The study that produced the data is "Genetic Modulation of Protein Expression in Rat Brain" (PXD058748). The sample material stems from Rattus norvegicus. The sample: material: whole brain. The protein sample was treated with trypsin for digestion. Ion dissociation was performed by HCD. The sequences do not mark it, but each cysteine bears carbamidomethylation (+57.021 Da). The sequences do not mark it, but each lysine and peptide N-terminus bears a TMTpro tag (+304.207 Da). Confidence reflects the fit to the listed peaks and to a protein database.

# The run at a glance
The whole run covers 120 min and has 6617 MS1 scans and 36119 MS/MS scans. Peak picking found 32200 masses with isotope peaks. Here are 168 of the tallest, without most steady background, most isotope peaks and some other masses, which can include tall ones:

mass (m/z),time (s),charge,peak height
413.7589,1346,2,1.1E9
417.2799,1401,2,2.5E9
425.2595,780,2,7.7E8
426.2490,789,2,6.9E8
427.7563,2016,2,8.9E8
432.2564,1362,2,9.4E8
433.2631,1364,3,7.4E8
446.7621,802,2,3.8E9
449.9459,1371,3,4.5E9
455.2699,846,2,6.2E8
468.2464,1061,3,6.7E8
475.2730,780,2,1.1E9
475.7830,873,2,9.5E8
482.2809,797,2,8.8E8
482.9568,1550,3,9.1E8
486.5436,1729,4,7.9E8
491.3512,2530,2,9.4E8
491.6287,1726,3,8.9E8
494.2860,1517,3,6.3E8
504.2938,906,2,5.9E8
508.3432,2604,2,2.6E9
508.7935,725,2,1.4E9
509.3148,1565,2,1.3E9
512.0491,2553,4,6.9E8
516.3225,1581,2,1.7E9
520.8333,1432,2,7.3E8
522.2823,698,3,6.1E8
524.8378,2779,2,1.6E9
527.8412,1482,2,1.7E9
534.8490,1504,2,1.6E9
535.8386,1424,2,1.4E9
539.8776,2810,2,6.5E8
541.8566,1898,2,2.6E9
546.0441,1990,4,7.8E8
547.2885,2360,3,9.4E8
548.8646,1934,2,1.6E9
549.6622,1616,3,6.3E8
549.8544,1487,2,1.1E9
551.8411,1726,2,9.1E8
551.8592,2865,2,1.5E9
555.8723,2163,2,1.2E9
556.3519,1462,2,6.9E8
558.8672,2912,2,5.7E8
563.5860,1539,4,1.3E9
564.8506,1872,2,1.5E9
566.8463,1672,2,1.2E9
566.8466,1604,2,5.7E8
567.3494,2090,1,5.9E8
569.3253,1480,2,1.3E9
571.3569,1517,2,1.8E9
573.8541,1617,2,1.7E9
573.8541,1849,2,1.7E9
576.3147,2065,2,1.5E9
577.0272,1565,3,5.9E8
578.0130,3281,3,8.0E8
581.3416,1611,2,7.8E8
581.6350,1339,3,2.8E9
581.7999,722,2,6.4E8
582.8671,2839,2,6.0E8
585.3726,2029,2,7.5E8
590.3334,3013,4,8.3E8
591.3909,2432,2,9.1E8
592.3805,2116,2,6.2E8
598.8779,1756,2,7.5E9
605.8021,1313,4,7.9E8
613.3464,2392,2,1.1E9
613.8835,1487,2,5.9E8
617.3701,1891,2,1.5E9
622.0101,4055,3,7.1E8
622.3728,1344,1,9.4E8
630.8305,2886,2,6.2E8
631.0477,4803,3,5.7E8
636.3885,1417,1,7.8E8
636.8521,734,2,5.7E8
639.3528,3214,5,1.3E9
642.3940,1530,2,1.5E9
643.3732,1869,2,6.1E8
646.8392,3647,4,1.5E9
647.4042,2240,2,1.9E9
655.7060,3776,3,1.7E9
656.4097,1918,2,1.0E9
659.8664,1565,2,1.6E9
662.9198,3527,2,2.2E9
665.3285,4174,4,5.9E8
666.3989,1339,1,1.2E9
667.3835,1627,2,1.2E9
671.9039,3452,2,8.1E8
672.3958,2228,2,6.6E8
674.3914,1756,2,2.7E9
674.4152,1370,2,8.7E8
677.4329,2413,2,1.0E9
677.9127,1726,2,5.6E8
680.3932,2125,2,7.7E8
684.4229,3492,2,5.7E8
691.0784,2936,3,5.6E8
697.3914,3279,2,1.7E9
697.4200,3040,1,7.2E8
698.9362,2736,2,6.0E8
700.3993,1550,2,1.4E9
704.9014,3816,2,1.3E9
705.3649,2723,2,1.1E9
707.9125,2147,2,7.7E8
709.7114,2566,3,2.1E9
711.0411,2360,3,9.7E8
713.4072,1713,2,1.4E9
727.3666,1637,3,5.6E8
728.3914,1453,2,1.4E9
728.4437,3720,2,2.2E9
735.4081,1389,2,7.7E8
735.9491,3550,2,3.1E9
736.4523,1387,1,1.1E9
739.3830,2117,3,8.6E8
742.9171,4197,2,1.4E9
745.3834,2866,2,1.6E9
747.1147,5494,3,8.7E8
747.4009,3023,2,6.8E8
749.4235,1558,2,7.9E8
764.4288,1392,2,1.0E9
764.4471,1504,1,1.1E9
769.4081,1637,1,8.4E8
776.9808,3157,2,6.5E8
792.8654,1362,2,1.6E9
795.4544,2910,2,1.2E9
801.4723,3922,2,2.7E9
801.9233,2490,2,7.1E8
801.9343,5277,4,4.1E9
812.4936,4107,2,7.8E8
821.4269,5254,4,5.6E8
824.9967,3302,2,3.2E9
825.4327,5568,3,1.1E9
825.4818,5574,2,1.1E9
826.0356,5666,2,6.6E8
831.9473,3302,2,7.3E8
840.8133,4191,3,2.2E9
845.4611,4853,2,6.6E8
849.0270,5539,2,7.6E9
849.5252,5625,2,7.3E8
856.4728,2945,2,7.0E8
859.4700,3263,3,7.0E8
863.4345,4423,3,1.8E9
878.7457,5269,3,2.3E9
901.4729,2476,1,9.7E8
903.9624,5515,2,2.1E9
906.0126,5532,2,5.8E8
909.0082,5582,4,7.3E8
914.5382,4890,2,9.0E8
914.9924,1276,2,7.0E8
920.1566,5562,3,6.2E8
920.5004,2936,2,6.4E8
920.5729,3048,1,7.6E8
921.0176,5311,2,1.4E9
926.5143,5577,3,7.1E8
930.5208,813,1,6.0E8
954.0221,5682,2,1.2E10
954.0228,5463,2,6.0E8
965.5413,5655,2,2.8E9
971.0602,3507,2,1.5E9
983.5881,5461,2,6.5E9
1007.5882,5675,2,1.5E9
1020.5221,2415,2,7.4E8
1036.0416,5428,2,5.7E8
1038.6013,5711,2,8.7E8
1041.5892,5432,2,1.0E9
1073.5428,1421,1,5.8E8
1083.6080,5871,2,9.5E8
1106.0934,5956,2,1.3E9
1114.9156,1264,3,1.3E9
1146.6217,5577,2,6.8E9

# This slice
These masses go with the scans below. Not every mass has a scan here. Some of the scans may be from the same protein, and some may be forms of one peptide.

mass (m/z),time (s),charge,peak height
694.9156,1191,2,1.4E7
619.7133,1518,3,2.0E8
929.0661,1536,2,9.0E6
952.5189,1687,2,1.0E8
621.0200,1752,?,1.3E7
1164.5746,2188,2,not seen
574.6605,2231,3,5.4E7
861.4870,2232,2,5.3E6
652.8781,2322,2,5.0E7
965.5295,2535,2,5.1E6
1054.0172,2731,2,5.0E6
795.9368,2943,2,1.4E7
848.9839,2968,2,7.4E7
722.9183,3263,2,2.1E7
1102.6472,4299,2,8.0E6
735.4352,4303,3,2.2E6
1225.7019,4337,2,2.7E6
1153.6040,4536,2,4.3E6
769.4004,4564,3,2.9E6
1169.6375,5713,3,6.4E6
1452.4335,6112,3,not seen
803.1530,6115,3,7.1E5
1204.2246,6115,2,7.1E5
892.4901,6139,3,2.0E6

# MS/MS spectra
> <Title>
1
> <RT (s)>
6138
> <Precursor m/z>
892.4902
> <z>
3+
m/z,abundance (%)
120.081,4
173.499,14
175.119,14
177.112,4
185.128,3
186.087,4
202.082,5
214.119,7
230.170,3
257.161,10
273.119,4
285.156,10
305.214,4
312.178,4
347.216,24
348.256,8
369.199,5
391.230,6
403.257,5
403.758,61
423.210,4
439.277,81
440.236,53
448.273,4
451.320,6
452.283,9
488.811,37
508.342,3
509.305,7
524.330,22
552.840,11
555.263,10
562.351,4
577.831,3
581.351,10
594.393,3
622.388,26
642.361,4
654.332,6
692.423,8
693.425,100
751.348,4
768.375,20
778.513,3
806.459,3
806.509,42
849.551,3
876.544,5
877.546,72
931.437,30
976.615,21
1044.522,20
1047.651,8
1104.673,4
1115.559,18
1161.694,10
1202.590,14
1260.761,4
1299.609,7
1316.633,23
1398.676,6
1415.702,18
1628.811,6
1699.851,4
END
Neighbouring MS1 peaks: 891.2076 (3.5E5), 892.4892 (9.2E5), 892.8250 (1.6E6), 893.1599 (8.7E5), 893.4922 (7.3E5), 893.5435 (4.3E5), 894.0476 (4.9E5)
Proposed peptides:
#1 FGLALAVAGGVVNSALYNVDAGHR	99%
From: Prohibitin 1 (Phb1, P67779)
Fragment ions: {"175.119": "y(1)", "312.178": "y(2)", "369.199": "y(3)", "440.236": "y(4)", "555.263": "y(5)", "654.332": "y(6)", "768.375": "y(7)", "931.437": "y(8)", "1044.522": "y(9)", "1115.559": "y(10)", "1202.590": "y(11)", "1316.633": "y(12)", "1415.702": "y(13)", "1628.811": "y(16)", "1699.851": "y(17)", "452.283": "b(1)", "509.305": "b(2)", "622.388": "b(3)", "693.425": "b(4)", "806.509": "b(5)", "877.546": "b(6)", "976.615": "b(7)", "1047.651": "b(8)", "1104.673": "b(9)", "1161.694": "b(10)", "1260.761": "b(11)", "423.210": "y(4)-NH3", "751.348": "y(7)-NH3", "1299.609": "y(12)-NH3", "1398.676": "y(13)-NH3", "594.393": "a(3)", "778.513": "a(5)", "849.551": "a(6)", "185.128": "int(LA)", "186.087": "int(AGG)", "202.082": "int(NS)", "214.119": "int(VN)", "273.119": "int(NSA)", "285.156": "int(VAGG)", "120.081": "imm F", "305.214": "cleaved tag"}

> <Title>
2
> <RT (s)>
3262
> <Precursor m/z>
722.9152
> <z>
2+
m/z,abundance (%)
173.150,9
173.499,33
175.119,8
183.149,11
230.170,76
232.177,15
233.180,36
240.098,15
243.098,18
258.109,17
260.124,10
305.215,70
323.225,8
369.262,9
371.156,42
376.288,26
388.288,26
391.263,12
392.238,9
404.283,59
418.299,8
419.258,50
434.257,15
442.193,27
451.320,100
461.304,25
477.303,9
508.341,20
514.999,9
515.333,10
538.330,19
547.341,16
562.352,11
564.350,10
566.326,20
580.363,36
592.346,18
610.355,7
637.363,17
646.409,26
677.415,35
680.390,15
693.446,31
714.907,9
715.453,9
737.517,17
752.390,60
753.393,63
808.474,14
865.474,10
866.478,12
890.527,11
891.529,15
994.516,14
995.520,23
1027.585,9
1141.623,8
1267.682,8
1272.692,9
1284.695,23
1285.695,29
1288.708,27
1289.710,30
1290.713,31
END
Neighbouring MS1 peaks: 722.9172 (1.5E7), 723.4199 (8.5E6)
Proposed peptides:
#1 NFADLEK	99%
From: Regulatory associated protein of MTOR, complex 1 (Rptor, D3ZDU2)
Fragment ions: {"451.320": "y(1)", "580.363": "y(2)", "693.446": "y(3)", "808.474": "y(4)", "419.258": "b(1)", "566.326": "b(2)", "637.363": "b(3)", "752.390": "b(4)", "865.474": "b(5)", "994.516": "b(6)", "562.352": "y(2)-H2O", "391.263": "a(1)", "538.330": "a(2)", "305.215": "cleaved tag"}

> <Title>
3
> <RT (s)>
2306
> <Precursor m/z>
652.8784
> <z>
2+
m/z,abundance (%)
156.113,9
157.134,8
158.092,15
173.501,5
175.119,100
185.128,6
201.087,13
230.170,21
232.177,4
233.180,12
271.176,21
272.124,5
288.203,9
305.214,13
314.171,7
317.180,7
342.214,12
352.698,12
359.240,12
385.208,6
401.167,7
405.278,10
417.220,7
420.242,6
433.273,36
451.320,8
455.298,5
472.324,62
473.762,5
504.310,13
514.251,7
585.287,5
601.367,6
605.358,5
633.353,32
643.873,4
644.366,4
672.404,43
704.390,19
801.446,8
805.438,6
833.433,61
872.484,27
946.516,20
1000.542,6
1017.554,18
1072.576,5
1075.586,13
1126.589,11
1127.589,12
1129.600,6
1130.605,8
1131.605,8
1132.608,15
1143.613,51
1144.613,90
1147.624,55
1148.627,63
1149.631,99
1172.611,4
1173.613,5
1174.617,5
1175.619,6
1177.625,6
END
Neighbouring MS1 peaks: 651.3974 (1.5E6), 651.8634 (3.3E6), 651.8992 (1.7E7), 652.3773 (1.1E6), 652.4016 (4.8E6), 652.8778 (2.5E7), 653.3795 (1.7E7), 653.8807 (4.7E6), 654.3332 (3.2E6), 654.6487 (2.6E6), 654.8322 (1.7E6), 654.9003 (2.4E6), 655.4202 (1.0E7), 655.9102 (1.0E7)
Proposed peptides:
#1 QAEAELALR	99%
From: Plectin (Plec, P30427)
Fragment ions: {"175.119": "y(1)", "288.203": "y(2)", "359.240": "y(3)", "472.324": "y(4)", "601.367": "y(5)", "672.404": "y(6)", "801.446": "y(7)", "872.484": "y(8)", "433.273": "b(1)", "504.310": "b(2)", "633.353": "b(3)", "704.390": "b(4)", "833.433": "b(5)", "946.516": "b(6)", "1017.554": "b(7)", "158.092": "y(1)-NH3", "271.176": "y(2)-NH3", "342.214": "y(3)-NH3", "455.298": "y(4)-NH3", "405.278": "a(1)", "605.358": "a(3)", "805.438": "a(5)", "643.873": "p-H2O²⁺", "644.366": "p-NH3²⁺", "157.134": "int(LA-CO)", "185.128": "int(LA)", "201.087": "int(AE)", "272.124": "int(AEA)", "314.171": "int(AEL)", "385.208": "int(AELA)", "401.167": "int(AEAE)", "305.214": "cleaved tag"}

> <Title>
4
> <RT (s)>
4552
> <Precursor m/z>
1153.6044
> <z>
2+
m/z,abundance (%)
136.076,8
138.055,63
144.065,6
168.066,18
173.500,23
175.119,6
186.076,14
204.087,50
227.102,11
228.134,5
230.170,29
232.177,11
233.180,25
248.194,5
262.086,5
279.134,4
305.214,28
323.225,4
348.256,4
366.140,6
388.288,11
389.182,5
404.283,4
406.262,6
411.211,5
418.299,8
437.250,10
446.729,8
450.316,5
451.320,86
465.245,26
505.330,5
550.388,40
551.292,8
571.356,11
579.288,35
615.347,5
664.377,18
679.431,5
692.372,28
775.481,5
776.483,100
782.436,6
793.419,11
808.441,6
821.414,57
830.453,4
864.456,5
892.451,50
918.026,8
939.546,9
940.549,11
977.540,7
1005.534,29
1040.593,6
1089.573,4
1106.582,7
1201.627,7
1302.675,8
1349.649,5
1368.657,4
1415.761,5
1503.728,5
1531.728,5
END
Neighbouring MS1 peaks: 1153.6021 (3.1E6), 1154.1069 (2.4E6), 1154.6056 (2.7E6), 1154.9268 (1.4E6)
Proposed peptides:
#1 CNLEALTCTYPEVK	99%
From: Constitutive coactivator of peroxisome proliferator-activated receptor gamma (Fam120b, A0A0G2K8J8)
Fragment ions: {"451.320": "y(1)", "550.388": "y(2)", "679.431": "y(3)", "776.483": "y(4)", "939.546": "y(5)", "1040.593": "y(6)", "864.456": "y(12)²⁺", "465.245": "b(1)", "579.288": "b(2)", "692.372": "b(3)", "821.414": "b(4)", "892.451": "b(5)", "1005.534": "b(6)", "1106.582": "b(7)", "1349.649": "b(9)-H2O", "437.250": "a(1)", "551.292": "a(2)", "664.377": "a(3)", "793.419": "a(4)", "977.540": "a(6)", "227.102": "int(PE)", "228.134": "int(NL)", "262.086": "int(TC)", "136.076": "imm Y", "305.214": "cleaved tag"}

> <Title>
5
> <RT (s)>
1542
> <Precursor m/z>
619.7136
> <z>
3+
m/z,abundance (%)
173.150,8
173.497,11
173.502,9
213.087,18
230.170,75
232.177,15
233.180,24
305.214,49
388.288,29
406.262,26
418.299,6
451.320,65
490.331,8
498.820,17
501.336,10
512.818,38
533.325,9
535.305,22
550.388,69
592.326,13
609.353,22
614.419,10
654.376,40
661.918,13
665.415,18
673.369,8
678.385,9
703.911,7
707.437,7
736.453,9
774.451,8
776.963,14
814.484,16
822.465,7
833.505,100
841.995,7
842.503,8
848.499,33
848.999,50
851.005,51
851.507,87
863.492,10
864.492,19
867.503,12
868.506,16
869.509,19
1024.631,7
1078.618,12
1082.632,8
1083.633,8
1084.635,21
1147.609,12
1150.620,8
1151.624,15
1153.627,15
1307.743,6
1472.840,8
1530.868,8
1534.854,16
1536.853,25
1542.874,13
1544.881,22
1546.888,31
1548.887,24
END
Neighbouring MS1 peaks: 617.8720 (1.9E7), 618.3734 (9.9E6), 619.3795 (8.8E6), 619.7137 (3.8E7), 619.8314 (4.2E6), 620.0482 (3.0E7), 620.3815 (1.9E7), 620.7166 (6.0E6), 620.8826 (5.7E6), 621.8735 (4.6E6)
Proposed peptides:
#1 TEGKPADVK	99%
From: Microtubule-associated protein 4 (Map4, Q5M7W5)
Fragment ions: {"451.320": "y(1)", "550.388": "y(2)", "665.415": "y(3)", "736.453": "y(4)", "833.505": "y(5)", "661.918": "y(7)²⁺", "406.262": "b(1)", "535.305": "b(2)", "592.326": "b(3)", "1024.631": "b(4)", "512.818": "b(4)²⁺", "1307.743": "b(7)", "654.376": "b(7)²⁺", "703.911": "b(8)²⁺", "305.214": "cleaved tag"}

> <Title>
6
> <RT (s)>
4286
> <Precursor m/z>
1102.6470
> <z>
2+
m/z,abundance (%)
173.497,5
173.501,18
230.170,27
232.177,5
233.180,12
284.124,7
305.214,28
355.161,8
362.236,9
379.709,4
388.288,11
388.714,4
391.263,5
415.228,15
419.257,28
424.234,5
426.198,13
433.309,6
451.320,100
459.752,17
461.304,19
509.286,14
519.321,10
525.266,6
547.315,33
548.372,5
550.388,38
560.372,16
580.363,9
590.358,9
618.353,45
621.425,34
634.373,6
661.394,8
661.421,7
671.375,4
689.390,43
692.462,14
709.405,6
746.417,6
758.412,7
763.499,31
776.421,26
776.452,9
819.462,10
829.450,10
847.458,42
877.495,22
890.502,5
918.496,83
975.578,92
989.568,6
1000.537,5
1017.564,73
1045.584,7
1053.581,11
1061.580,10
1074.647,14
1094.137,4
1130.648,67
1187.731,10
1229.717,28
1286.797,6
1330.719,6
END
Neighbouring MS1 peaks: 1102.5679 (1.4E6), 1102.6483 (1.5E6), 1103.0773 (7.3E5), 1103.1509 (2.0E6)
Proposed peptides:
#1 NQAASAAVLVPDAAAVK	99%
From: SEC14-like protein 1 (Sec14l1, A6HL08)
Fragment ions: {"451.320": "y(1)", "550.388": "y(2)", "621.425": "y(3)", "692.462": "y(4)", "763.499": "y(5)", "975.578": "y(7)", "1074.647": "y(8)", "1187.731": "y(9)", "1286.797": "y(10)", "419.257": "b(1)", "547.315": "b(2)", "618.353": "b(3)", "689.390": "b(4)", "776.421": "b(5)", "847.458": "b(6)", "918.496": "b(7)", "1017.564": "b(8)", "1130.648": "b(9)", "1229.717": "b(10)", "433.309": "y(1)-H2O", "671.375": "b(4)-H2O", "758.412": "b(5)-H2O", "829.450": "b(6)-H2O", "1000.537": "b(8)-NH3", "391.263": "a(1)", "519.321": "a(2)", "590.358": "a(3)", "661.394": "a(4)", "819.462": "a(6)", "890.502": "a(7)", "989.568": "a(8)", "1094.137": "p-NH3²⁺", "284.124": "int(PDA)", "355.161": "int(PDAA)", "426.198": "int(PDAAA)", "525.266": "int(PDAAAV)", "305.214": "cleaved tag"}

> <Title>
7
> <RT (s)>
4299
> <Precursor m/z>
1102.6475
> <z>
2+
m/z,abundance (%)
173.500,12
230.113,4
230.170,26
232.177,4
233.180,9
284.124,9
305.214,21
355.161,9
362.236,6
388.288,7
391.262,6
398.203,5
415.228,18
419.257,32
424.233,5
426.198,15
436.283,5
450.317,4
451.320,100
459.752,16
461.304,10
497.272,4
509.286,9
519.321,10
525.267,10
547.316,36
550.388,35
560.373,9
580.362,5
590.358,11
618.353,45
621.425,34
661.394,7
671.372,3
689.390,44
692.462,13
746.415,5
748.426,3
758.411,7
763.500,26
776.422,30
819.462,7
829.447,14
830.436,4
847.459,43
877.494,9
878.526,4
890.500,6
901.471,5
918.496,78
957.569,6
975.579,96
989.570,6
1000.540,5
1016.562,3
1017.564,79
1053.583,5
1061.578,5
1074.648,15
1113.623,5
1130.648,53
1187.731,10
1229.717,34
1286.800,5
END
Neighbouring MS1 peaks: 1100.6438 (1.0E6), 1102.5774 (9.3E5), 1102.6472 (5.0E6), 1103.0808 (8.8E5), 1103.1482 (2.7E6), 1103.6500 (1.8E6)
The same precursor as scan 6 and at about the same time. Shared peaks include that scan's y(2), y(3), y(4), y(5), y(7), y(8), y(9) and y(10).
Proposed peptides:
#1 NQAASAAVLVPDAAAVK	99%
From: SEC14-like protein 1 (Sec14l1, A6HL08)
Fragment ions: {"451.320": "y(1)", "550.388": "y(2)", "621.425": "y(3)", "692.462": "y(4)", "763.500": "y(5)", "878.526": "y(6)", "975.579": "y(7)", "1074.648": "y(8)", "1187.731": "y(9)", "1286.800": "y(10)", "419.257": "b(1)", "547.316": "b(2)", "618.353": "b(3)", "689.390": "b(4)", "776.422": "b(5)", "847.459": "b(6)", "918.496": "b(7)", "1017.564": "b(8)", "1130.648": "b(9)", "1229.717": "b(10)", "957.569": "y(7)-H2O", "758.411": "b(5)-H2O", "829.447": "b(6)-H2O", "830.436": "b(6)-NH3", "901.471": "b(7)-NH3", "1000.540": "b(8)-NH3", "1113.623": "b(9)-NH3", "391.262": "a(1)", "519.321": "a(2)", "590.358": "a(3)", "661.394": "a(4)", "748.426": "a(5)", "819.462": "a(6)", "890.500": "a(7)", "989.570": "a(8)", "230.113": "int(AAS)", "284.124": "int(PDA)", "355.161": "int(PDAA)", "426.198": "int(PDAAA)", "525.267": "int(PDAAAV)", "305.214": "cleaved tag"}

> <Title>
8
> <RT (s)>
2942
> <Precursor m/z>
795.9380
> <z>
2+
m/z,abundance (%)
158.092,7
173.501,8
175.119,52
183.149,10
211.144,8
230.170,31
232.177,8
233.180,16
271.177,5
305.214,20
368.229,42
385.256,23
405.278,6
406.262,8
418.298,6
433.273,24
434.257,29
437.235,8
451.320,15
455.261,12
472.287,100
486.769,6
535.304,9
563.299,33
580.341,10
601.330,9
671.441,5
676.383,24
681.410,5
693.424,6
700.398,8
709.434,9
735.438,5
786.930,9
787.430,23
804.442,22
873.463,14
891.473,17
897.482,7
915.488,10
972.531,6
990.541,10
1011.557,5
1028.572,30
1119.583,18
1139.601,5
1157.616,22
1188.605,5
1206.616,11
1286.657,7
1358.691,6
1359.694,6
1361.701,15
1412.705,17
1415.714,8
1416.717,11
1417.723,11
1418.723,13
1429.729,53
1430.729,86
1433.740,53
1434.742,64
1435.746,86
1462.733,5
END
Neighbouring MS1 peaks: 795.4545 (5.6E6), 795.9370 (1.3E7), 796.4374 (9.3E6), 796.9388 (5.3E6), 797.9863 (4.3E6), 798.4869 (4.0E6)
Proposed peptides:
#1 EELQSVESPLR	99%
From: Constitutive coactivator of peroxisome proliferator-activated receptor gamma (Fam120b, A0A0G2K8J8)
Fragment ions: {"175.119": "y(1)", "385.256": "y(3)", "472.287": "y(4)", "601.330": "y(5)", "700.398": "y(6)", "787.430": "y(7)", "915.488": "y(8)", "1028.572": "y(9)", "1157.616": "y(10)", "434.257": "b(1)", "563.299": "b(2)", "676.383": "b(3)", "804.442": "b(4)", "891.473": "b(5)", "990.541": "b(6)", "1119.583": "b(7)", "1206.616": "b(8)", "158.092": "y(1)-NH3", "271.177": "y(2)-NH3", "368.229": "y(3)-NH3", "455.261": "y(4)-NH3", "897.482": "y(8)-H2O", "1139.601": "y(10)-H2O", "873.463": "b(5)-H2O", "972.531": "b(6)-H2O", "1188.605": "b(8)-H2O", "406.262": "a(1)", "535.304": "a(2)", "786.930": "p-H2O²⁺", "183.149": "int(PL-CO)", "211.144": "int(PL)", "305.214": "cleaved tag"}

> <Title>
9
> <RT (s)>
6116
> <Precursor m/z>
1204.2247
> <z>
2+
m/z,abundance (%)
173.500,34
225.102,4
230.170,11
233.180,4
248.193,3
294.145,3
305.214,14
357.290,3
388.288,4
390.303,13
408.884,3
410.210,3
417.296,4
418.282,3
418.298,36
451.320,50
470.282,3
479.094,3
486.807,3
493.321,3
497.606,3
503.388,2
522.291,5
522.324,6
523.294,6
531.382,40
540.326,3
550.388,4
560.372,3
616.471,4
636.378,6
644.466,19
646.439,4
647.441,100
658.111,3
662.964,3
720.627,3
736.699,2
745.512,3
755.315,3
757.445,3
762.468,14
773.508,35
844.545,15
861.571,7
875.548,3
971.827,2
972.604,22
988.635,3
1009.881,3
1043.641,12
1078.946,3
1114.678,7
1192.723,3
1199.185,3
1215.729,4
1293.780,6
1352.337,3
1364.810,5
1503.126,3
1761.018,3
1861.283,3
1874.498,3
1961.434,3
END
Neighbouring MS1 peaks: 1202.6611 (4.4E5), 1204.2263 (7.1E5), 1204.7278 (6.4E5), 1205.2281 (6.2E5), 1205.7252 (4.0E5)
Proposed peptides:
#1 LLLEAQAATGFLLDPVK	99%
From: Plectin (Plec, P30427)
Fragment ions: {"451.320": "y(1)", "550.388": "y(2)", "647.441": "y(3)", "762.468": "y(4)", "875.548": "y(5)", "988.635": "y(6)", "1192.723": "y(8)", "1293.780": "y(9)", "1364.810": "y(10)", "418.298": "b(1)", "531.382": "b(2)", "644.466": "b(3)", "773.508": "b(4)", "844.545": "b(5)", "972.604": "b(6)", "1043.641": "b(7)", "1114.678": "b(8)", "1215.729": "b(9)", "1761.018": "b(14)", "390.303": "a(1)", "503.388": "a(2)", "616.471": "a(3)", "745.512": "a(4)", "305.214": "cleaved tag"}

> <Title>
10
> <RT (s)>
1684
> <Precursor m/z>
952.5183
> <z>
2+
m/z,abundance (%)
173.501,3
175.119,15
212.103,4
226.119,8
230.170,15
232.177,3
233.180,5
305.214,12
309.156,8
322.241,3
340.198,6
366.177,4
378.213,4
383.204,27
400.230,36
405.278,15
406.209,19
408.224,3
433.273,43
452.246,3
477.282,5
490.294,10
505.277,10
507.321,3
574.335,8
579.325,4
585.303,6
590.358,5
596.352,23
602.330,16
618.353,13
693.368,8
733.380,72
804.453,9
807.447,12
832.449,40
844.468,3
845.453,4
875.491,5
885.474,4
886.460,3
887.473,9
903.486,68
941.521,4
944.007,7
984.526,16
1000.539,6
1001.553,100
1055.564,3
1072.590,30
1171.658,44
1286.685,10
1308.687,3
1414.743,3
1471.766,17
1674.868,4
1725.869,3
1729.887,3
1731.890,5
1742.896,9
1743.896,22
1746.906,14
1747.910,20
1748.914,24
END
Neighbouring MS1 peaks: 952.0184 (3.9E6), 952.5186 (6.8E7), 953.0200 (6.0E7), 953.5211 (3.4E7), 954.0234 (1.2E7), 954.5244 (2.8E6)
Proposed peptides:
#1 QGQDVAPPPNPVPQR	99%
From: Microtubule-associated protein RP/EB family member 3 (Mapre3, A0A8I6A6V2)
Fragment ions: {"175.119": "y(1)", "400.230": "y(3)", "596.352": "y(5)", "807.447": "y(7)", "1001.553": "y(9)", "1072.590": "y(10)", "1171.658": "y(11)", "1286.685": "y(12)", "1414.743": "y(13)", "1471.766": "y(14)", "433.273": "b(1)", "490.294": "b(2)", "618.353": "b(3)", "733.380": "b(4)", "832.449": "b(5)", "903.486": "b(6)", "1000.539": "b(7)", "1308.687": "b(10)", "383.204": "y(3)-NH3", "579.325": "y(5)-NH3", "693.368": "y(6)-NH3", "887.473": "y(8)-NH3", "984.526": "y(9)-NH3", "1055.564": "y(10)-NH3", "885.474": "b(6)-H2O", "886.460": "b(6)-NH3", "405.278": "a(1)", "590.358": "a(3)", "804.453": "a(5)", "875.491": "a(6)", "944.007": "p-NH3²⁺", "212.103": "int(PN)", "226.119": "int(PQ)", "309.156": "int(PPN)", "406.209": "int(PPPN)", "408.224": "int(PNPV)", "505.277": "int(PPNPV)", "602.330": "int(PPPNPV)", "305.214": "cleaved tag"}

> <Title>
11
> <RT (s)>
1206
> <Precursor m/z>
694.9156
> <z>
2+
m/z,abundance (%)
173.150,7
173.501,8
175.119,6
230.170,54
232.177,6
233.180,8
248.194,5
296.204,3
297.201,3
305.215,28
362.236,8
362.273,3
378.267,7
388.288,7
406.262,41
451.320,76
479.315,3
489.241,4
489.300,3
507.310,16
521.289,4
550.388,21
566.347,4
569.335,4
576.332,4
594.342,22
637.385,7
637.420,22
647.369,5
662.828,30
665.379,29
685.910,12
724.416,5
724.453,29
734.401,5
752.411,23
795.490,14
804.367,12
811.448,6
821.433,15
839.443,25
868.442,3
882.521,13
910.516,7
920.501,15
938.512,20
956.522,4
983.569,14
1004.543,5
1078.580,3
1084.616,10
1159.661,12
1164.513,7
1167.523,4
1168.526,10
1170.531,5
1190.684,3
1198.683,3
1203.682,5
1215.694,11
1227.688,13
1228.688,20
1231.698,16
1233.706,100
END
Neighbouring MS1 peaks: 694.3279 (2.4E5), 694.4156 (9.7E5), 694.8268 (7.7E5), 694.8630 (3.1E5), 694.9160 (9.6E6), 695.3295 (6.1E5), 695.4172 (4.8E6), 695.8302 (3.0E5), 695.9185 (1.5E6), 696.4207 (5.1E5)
Proposed peptides:
#1 TTSASSVK	99%
From: Microtubule-associated protein 4 (Map4, Q5M7W5)
Fragment ions: {"451.320": "y(1)", "550.388": "y(2)", "637.420": "y(3)", "724.453": "y(4)", "795.490": "y(5)", "882.521": "y(6)", "983.569": "y(7)", "406.262": "b(1)", "507.310": "b(2)", "594.342": "b(3)", "665.379": "b(4)", "752.411": "b(5)", "839.443": "b(6)", "938.512": "b(7)", "489.300": "b(2)-H2O", "576.332": "b(3)-H2O", "647.369": "b(4)-H2O", "734.401": "b(5)-H2O", "821.433": "b(6)-H2O", "920.501": "b(7)-H2O", "378.267": "a(1)", "479.315": "a(2)", "566.347": "a(3)", "637.385": "a(4)", "724.416": "a(5)", "811.448": "a(6)", "910.516": "a(7)", "685.910": "p-H2O²⁺", "305.215": "cleaved tag"}

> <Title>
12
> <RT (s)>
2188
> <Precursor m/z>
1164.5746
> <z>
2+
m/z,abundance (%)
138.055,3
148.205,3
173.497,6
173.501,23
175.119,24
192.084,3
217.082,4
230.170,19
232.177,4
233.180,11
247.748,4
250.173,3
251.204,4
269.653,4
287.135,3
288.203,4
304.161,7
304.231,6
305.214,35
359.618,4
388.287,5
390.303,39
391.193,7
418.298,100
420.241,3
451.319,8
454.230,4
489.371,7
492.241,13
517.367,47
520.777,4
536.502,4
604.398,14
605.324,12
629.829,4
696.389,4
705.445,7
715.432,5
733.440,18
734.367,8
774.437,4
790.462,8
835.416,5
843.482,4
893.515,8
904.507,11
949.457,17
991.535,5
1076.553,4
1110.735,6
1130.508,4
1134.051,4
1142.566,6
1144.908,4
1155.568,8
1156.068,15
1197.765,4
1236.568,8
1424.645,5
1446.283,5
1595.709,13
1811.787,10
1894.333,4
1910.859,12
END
Proposed peptides:
#1 LVSEGNSTASENTEITSER	99%
From: Remodeling and spacing factor 1 (Rsf1, D3ZGQ8)
Fragment ions: {"175.119": "y(1)", "304.161": "y(2)", "391.193": "y(3)", "492.241": "y(4)", "605.324": "y(5)", "734.367": "y(6)", "835.416": "y(7)", "949.457": "y(8)", "1236.568": "y(11)", "1424.645": "y(13)", "1595.709": "y(15)", "1811.787": "y(17)", "1910.859": "y(18)", "418.298": "b(1)", "517.367": "b(2)", "604.398": "b(3)", "733.440": "b(4)", "790.462": "b(5)", "904.507": "b(6)", "991.535": "b(7)", "287.135": "y(2)-NH3", "715.432": "b(4)-H2O", "390.303": "a(1)", "489.371": "a(2)", "705.445": "a(4)", "1155.568": "p-H2O²⁺", "1156.068": "p-NH3²⁺", "217.082": "int(SE)", "305.214": "cleaved tag"}

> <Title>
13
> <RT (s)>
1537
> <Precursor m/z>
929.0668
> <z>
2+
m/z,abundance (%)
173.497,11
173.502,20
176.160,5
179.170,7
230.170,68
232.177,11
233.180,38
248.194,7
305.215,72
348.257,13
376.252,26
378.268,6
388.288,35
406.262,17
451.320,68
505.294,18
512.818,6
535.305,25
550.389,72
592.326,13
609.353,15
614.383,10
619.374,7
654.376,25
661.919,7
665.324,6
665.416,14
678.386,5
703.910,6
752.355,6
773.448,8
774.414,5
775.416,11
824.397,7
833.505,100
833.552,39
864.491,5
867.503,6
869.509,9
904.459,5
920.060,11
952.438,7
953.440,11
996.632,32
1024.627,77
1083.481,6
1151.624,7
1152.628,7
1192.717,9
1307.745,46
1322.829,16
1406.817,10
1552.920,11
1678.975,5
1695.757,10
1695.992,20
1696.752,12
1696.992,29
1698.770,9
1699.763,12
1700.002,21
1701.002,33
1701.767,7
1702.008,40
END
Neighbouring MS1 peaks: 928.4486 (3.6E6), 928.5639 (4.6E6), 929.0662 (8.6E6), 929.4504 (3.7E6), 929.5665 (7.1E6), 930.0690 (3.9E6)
The same neutral mass as scan 5, at another charge and at about the same time. Recurring here: scan 5's b(7), b(7)²⁺, b(8)²⁺, y(1), y(2), y(3), y(5) and y(7)²⁺.
Proposed peptides:
#1 TEGKPADVK	99%
From: Microtubule-associated protein 4 (Map4, Q5M7W5)
Fragment ions: {"451.320": "y(1)", "550.389": "y(2)", "665.416": "y(3)", "833.505": "y(5)", "1322.829": "y(7)", "661.919": "y(7)²⁺", "406.262": "b(1)", "535.305": "b(2)", "592.326": "b(3)", "1024.627": "b(4)", "512.818": "b(4)²⁺", "1192.717": "b(6)", "1307.745": "b(7)", "654.376": "b(7)²⁺", "1406.817": "b(8)", "703.910": "b(8)²⁺", "378.268": "a(1)", "996.632": "a(4)", "920.060": "p-H2O²⁺", "619.374": "int(EGK)", "305.215": "cleaved tag"}
Likely interfering peptide: AECSAEECYK (2+), giving b(2) 505.294, y(2) 614.383, b(3) 665.324, b(4) 752.355, y(3) 774.414, b(6) 952.438

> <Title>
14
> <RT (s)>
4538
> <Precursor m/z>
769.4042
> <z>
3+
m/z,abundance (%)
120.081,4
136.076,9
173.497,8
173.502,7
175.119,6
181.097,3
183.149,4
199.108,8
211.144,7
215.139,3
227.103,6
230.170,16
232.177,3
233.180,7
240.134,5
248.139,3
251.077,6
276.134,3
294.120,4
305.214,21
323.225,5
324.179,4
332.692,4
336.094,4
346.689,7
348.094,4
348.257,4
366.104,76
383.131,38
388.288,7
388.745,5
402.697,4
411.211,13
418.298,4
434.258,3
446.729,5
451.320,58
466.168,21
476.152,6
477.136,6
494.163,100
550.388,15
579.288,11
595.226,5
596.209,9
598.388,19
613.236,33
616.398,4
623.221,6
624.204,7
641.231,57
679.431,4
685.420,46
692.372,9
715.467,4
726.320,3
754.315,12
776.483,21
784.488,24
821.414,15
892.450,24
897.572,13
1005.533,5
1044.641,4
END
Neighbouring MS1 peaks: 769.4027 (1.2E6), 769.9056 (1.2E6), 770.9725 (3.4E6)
Same neutral mass as scan 4, in a different charge state and at about the same time. Shared peaks include that scan's b(3), b(4), b(5), b(6), y(1), y(2), y(3) and y(4).
Proposed peptides:
#1 CNLEALTCTYPEVK	99%
From: Constitutive coactivator of peroxisome proliferator-activated receptor gamma (Fam120b, A0A0G2K8J8)
Fragment ions: {"451.320": "y(1)", "550.388": "y(2)", "679.431": "y(3)", "776.483": "y(4)", "388.745": "y(4)²⁺", "579.288": "b(2)", "692.372": "b(3)", "821.414": "b(4)", "892.450": "b(5)", "1005.533": "b(6)", "136.076": "imm Y", "305.214": "cleaved tag"}

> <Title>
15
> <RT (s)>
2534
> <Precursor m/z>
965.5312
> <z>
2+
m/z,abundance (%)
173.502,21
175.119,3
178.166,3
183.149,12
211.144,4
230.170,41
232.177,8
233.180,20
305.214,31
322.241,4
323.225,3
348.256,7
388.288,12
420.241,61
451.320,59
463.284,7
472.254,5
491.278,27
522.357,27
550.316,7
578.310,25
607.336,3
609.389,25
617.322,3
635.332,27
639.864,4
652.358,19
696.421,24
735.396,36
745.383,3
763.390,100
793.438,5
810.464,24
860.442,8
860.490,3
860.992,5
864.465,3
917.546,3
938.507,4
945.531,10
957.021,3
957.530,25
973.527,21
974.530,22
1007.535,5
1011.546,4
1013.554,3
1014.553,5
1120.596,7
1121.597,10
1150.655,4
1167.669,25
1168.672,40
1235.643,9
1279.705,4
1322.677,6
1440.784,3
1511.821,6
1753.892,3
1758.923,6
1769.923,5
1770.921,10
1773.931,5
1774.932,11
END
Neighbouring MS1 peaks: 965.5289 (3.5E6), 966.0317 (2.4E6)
Proposed peptides:
#1 DASGQPIFNSSAK	99%
From: NF-kappa-B-repressing factor (Nkrf, A0A0U1RRZ3)
Fragment ions: {"451.320": "y(1)", "522.357": "y(2)", "609.389": "y(3)", "696.421": "y(4)", "810.464": "y(5)", "957.530": "y(6)", "1167.669": "y(8)", "420.241": "b(1)", "491.278": "b(2)", "578.310": "b(3)", "635.332": "b(4)", "763.390": "b(5)", "860.442": "b(6)", "973.527": "b(7)", "1120.596": "b(8)", "793.438": "y(5)-NH3", "617.322": "b(4)-H2O", "745.383": "b(5)-H2O", "463.284": "a(2)", "550.316": "a(3)", "607.336": "a(4)", "735.396": "a(5)", "945.531": "a(7)", "957.021": "p-NH3²⁺", "183.149": "int(PI-CO)", "211.144": "int(PI)", "472.254": "int(PIFN)", "305.214": "cleaved tag", "974.530": "b(7) iso1"}

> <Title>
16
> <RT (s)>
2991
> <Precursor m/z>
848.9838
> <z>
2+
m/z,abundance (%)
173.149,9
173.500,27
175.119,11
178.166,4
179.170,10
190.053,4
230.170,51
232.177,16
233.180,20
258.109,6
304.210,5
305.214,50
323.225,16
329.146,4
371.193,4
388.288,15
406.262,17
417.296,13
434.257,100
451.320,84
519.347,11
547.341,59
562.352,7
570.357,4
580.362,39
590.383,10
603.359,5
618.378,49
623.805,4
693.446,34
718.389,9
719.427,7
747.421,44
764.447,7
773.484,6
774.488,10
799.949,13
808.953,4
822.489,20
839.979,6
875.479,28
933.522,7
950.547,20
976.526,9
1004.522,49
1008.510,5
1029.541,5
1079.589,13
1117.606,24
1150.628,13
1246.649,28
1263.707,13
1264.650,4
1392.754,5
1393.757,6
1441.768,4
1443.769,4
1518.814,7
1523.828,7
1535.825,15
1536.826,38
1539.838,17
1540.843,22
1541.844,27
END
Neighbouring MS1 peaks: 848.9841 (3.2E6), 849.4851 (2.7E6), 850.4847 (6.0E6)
Proposed peptides:
#1 ELAEQELEK	99%
From: Plectin (Plec, P30427)
Fragment ions: {"451.320": "y(1)", "580.362": "y(2)", "693.446": "y(3)", "822.489": "y(4)", "950.547": "y(5)", "1079.589": "y(6)", "1150.628": "y(7)", "1263.707": "y(8)", "434.257": "b(1)", "547.341": "b(2)", "618.378": "b(3)", "747.421": "b(4)", "875.479": "b(5)", "1004.522": "b(6)", "1117.606": "b(7)", "1246.649": "b(8)", "562.352": "y(2)-H2O", "933.522": "y(5)-NH3", "406.262": "a(1)", "519.347": "a(2)", "590.383": "a(3)", "719.427": "a(4)", "976.526": "a(6)", "839.979": "p-H2O²⁺", "258.109": "int(EQ)", "329.146": "int(AEQ)", "371.193": "int(QEL)", "305.214": "cleaved tag"}

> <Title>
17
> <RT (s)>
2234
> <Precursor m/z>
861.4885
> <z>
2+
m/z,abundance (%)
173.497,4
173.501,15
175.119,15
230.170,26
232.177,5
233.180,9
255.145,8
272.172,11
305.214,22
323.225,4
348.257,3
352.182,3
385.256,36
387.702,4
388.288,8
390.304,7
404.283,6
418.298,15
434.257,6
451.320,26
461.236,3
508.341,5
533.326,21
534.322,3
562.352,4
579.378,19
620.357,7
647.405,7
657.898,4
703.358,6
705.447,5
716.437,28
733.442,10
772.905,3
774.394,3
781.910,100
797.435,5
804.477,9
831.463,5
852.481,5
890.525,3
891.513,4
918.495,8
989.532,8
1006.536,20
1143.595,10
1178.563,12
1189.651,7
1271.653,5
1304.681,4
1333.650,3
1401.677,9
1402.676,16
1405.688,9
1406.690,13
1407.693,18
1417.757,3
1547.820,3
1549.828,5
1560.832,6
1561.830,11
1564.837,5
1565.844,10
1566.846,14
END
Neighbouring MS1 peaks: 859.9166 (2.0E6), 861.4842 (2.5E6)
Proposed peptides:
#1 LDSLASDHQK	99%
From: CAP-Gly domain-containing linker protein 2 (Clip2, O55156)
Fragment ions: {"451.320": "y(1)", "579.378": "y(2)", "716.437": "y(3)", "831.463": "y(4)", "918.495": "y(5)", "989.532": "y(6)", "1189.651": "y(8)", "1304.681": "y(9)", "418.298": "b(1)", "533.326": "b(2)", "620.357": "b(3)", "733.442": "b(4)", "804.477": "b(5)", "891.513": "b(6)", "1006.536": "b(7)", "1143.595": "b(8)", "1271.653": "b(9)", "562.352": "y(2)-NH3", "390.304": "a(1)", "705.447": "a(4)", "852.481": "p-H2O²⁺", "305.214": "cleaved tag"}

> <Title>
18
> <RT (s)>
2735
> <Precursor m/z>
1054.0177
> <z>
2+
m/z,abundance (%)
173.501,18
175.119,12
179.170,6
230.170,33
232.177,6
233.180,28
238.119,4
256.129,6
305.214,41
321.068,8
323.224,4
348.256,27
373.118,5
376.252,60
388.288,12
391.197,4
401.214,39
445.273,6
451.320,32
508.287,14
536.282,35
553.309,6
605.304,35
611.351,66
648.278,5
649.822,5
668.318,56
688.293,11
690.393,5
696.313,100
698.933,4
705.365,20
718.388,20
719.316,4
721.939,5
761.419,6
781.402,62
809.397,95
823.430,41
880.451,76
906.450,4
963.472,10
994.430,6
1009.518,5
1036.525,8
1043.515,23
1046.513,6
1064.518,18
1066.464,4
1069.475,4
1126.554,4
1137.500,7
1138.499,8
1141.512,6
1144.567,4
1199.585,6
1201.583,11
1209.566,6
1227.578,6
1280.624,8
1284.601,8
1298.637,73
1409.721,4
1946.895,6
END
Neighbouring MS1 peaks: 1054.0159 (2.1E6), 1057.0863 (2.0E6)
Proposed peptides:
#1 ACCLPGTYGPDCK	99%
From: Protein disulfide isomerase Creld2 (Creld2, Q4G063)
Fragment ions: {"451.320": "y(1)", "611.351": "y(2)", "823.430": "y(4)", "880.451": "y(5)", "1043.515": "y(6)", "1144.567": "y(7)", "1201.583": "y(8)", "1298.637": "y(9)", "649.822": "y(9)²⁺", "376.252": "b(1)", "536.282": "b(2)", "696.313": "b(3)", "809.397": "b(4)", "906.450": "b(5)", "963.472": "b(6)", "1064.518": "b(7)", "1227.578": "b(8)", "1284.601": "b(9)", "1126.554": "y(7)-H2O", "1280.624": "y(9)-H2O", "1046.513": "b(7)-H2O", "1209.566": "b(8)-H2O", "348.256": "a(1)", "508.287": "a(2)", "668.318": "a(3)", "781.402": "a(4)", "1036.525": "a(7)", "1199.585": "a(8)", "238.119": "int(PGT-H2O)", "256.129": "int(PGT)", "321.068": "int(CC)", "373.118": "int(PDC)", "305.214": "cleaved tag"}

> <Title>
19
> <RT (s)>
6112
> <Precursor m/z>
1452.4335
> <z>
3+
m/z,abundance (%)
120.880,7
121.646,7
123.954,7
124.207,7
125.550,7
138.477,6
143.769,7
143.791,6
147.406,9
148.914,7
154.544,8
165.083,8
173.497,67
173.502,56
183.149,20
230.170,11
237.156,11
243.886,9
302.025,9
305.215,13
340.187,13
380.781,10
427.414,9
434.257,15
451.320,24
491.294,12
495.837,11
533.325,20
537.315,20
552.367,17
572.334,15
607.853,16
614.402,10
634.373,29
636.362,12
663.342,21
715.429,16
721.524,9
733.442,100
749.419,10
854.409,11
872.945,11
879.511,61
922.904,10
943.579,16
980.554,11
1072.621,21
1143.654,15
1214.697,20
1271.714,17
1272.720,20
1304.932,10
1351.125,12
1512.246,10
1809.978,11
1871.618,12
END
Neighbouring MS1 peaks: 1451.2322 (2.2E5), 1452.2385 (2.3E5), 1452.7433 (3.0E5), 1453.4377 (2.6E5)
Proposed peptides:
#1 EVTVPLEAAGPLVSDMTAILETEM[+15.9949]TLGGGTATPTETK	45%
#2 EVTVPLEAAGPLVSDM[+15.9949]TAILETEMTLGGGTATPTETK	45%
Same sequence; the site is what is uncertain.
From: Microtubule-associated protein 4 (Map4, Q5M7W5)
Fragment ions for the first candidate: {"451.320": "y(1)", "552.367": "y(2)", "879.511": "y(5)", "980.554": "y(6)", "434.257": "b(1)", "533.325": "b(2)", "634.373": "b(3)", "733.442": "b(4)", "943.579": "b(6)", "1072.621": "b(7)", "1143.654": "b(8)", "1214.697": "b(9)", "1271.714": "b(10)", "715.429": "b(4)-H2O", "340.187": "int(PLE)", "305.215": "cleaved tag", "1272.720": "b(10) iso1"}

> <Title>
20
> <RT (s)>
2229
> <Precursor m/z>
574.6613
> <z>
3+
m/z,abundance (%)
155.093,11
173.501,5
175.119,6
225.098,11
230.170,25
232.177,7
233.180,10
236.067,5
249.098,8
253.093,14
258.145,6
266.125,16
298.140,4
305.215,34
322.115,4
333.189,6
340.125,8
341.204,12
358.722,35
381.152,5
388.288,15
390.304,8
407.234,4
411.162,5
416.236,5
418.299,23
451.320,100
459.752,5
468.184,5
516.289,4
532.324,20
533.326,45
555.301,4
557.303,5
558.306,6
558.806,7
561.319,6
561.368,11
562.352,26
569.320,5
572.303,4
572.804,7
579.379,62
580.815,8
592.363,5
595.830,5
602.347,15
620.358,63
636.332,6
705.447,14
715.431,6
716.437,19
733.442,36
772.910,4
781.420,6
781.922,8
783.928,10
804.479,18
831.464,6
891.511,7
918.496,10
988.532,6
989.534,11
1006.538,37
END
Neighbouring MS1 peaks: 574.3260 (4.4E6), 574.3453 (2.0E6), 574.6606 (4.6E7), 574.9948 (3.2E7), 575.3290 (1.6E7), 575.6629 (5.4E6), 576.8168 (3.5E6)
The same neutral mass as scan 17, at another charge and at about the same time. The peaks in common include that scan's b(6), b(7), y(1), y(2), y(3), y(4), y(5) and y(6).
Proposed peptides:
#1 LDSLASDHQK	99%
From: CAP-Gly domain-containing linker protein 2 (Clip2, O55156)
Fragment ions: {"451.320": "y(1)", "579.379": "y(2)", "716.437": "y(3)", "358.722": "y(3)²⁺", "831.464": "y(4)", "416.236": "y(4)²⁺", "918.496": "y(5)", "459.752": "y(5)²⁺", "989.534": "y(6)", "418.299": "b(1)", "533.326": "b(2)", "620.358": "b(3)", "733.442": "b(4)", "804.479": "b(5)", "891.511": "b(6)", "1006.538": "b(7)", "572.303": "b(8)²⁺", "636.332": "b(9)²⁺", "561.368": "y(2)-H2O", "562.352": "y(2)-NH3", "407.234": "y(4)-H2O²⁺", "602.347": "b(3)-H2O", "715.431": "b(4)-H2O", "988.532": "b(7)-H2O", "390.304": "a(1)", "592.363": "a(3)", "705.447": "a(4)", "225.098": "int(DH-CO)", "253.093": "int(DH)", "266.125": "int(HQ)", "322.115": "int(SDH-H2O)", "340.125": "int(SDH)", "381.152": "int(DHQ)", "411.162": "int(ASDH)", "468.184": "int(SDHQ)", "305.215": "cleaved tag"}

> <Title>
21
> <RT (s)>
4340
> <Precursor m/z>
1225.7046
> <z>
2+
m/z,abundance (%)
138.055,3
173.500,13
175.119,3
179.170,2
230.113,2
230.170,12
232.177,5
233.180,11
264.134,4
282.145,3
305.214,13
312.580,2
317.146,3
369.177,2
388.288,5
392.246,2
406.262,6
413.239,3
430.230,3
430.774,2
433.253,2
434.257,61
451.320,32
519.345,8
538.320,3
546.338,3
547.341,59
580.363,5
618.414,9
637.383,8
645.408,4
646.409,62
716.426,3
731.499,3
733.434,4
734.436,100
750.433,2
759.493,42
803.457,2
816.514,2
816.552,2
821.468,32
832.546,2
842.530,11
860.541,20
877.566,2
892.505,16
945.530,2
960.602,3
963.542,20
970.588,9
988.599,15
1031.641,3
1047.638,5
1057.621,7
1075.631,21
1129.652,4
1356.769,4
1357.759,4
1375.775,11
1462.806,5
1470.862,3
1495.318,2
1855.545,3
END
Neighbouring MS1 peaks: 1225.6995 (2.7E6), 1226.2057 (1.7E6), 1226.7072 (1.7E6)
Proposed peptides:
#1 EIVLTQSPTTIAASPGEK	99%
From: Ig-like domain-containing protein (A0ABK0LTR0)
Fragment ions: {"451.320": "y(1)", "580.363": "y(2)", "637.383": "y(3)", "734.436": "y(4)", "821.468": "y(5)", "892.505": "y(6)", "963.542": "y(7)", "1375.775": "y(11)", "1462.806": "y(12)", "434.257": "b(1)", "547.341": "b(2)", "646.409": "b(3)", "759.493": "b(4)", "860.541": "b(5)", "988.599": "b(6)", "1075.631": "b(7)", "716.426": "y(4)-H2O", "803.457": "y(5)-H2O", "945.530": "y(7)-H2O", "842.530": "b(5)-H2O", "970.588": "b(6)-H2O", "1057.621": "b(7)-H2O", "1356.769": "b(10)-H2O", "1357.759": "b(10)-NH3", "406.262": "a(1)", "519.345": "a(2)", "618.414": "a(3)", "731.499": "a(4)", "832.546": "a(5)", "960.602": "a(6)", "1047.638": "a(7)", "230.113": "int(TQ)", "317.146": "int(TQS)", "413.239": "int(PTTI)", "430.230": "int(LTQS)", "305.214": "cleaved tag"}

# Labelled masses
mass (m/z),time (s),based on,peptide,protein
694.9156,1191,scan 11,TTSASSVK,Map4
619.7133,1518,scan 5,TEGKPADVK,Map4
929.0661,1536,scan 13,TEGKPADVK,Map4
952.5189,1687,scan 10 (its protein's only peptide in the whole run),QGQDVAPPPNPVPQR,Mapre3 (rests on one peptide)
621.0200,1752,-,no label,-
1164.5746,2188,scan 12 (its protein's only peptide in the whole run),LVSEGNSTASENTEITSER,Rsf1 (rests on one peptide)
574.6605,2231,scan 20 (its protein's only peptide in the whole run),LDSLASDHQK,Clip2 (rests on one peptide)
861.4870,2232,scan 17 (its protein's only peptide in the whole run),LDSLASDHQK,Clip2 (rests on one peptide)
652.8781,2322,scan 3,QAEAELALR,Plec
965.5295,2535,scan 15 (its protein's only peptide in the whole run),DASGQPIFNSSAK,Nkrf (rests on one peptide)
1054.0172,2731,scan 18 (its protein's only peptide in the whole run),ACCLPGTYGPDCK,Creld2 (rests on one peptide)
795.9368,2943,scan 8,EELQSVESPLR,Fam120b
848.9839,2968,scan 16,ELAEQELEK,Plec
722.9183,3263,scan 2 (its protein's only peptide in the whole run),NFADLEK,Rptor (rests on one peptide)
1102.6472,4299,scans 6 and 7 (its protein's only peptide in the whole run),NQAASAAVLVPDAAAVK,Sec14l1 (rests on one peptide)
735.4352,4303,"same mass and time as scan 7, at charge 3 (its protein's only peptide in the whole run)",NQAASAAVLVPDAAAVK,Sec14l1 (rests on one peptide)
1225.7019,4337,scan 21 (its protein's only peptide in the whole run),EIVLTQSPTTIAASPGEK,Ig-like domain-containing protein (A0ABK0LTR0) (rests on one peptide)
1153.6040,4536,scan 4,CNLEALTCTYPEVK,Fam120b
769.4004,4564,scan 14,CNLEALTCTYPEVK,Fam120b
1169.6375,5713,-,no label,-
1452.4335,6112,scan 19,EVTVPLEAAGPLVSDMTAILETEM[+15.9949]TLGGGTATPTETK (site uncertain),Map4
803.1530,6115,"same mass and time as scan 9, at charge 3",LLLEAQAATGFLLDPVK,Plec
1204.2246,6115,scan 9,LLLEAQAATGFLLDPVK,Plec
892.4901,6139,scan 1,FGLALAVAGGVVNSALYNVDAGHR,Phb1

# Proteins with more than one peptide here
- Scans 3, 9 and 16: 3 peptides of Plectin (Plec, P30427). These scans cover residues 1652-1660, 1828-1836 and 3862-3878 of its 4687 residues.
- Scans 4, 8 and 14: 2 peptides of Constitutive coactivator of peroxisome proliferator-activated receptor gamma (Fam120b, A0A0G2K8J8). These scans cover residues 418-431 and 585-595 of its 789 residues.
- Scans 5, 11, 13 and 19: 3 peptides of Microtubule-associated protein 4 (Map4, Q5M7W5). These scans cover residues 434-470, 813-821 and 837-844 of its 1057 residues.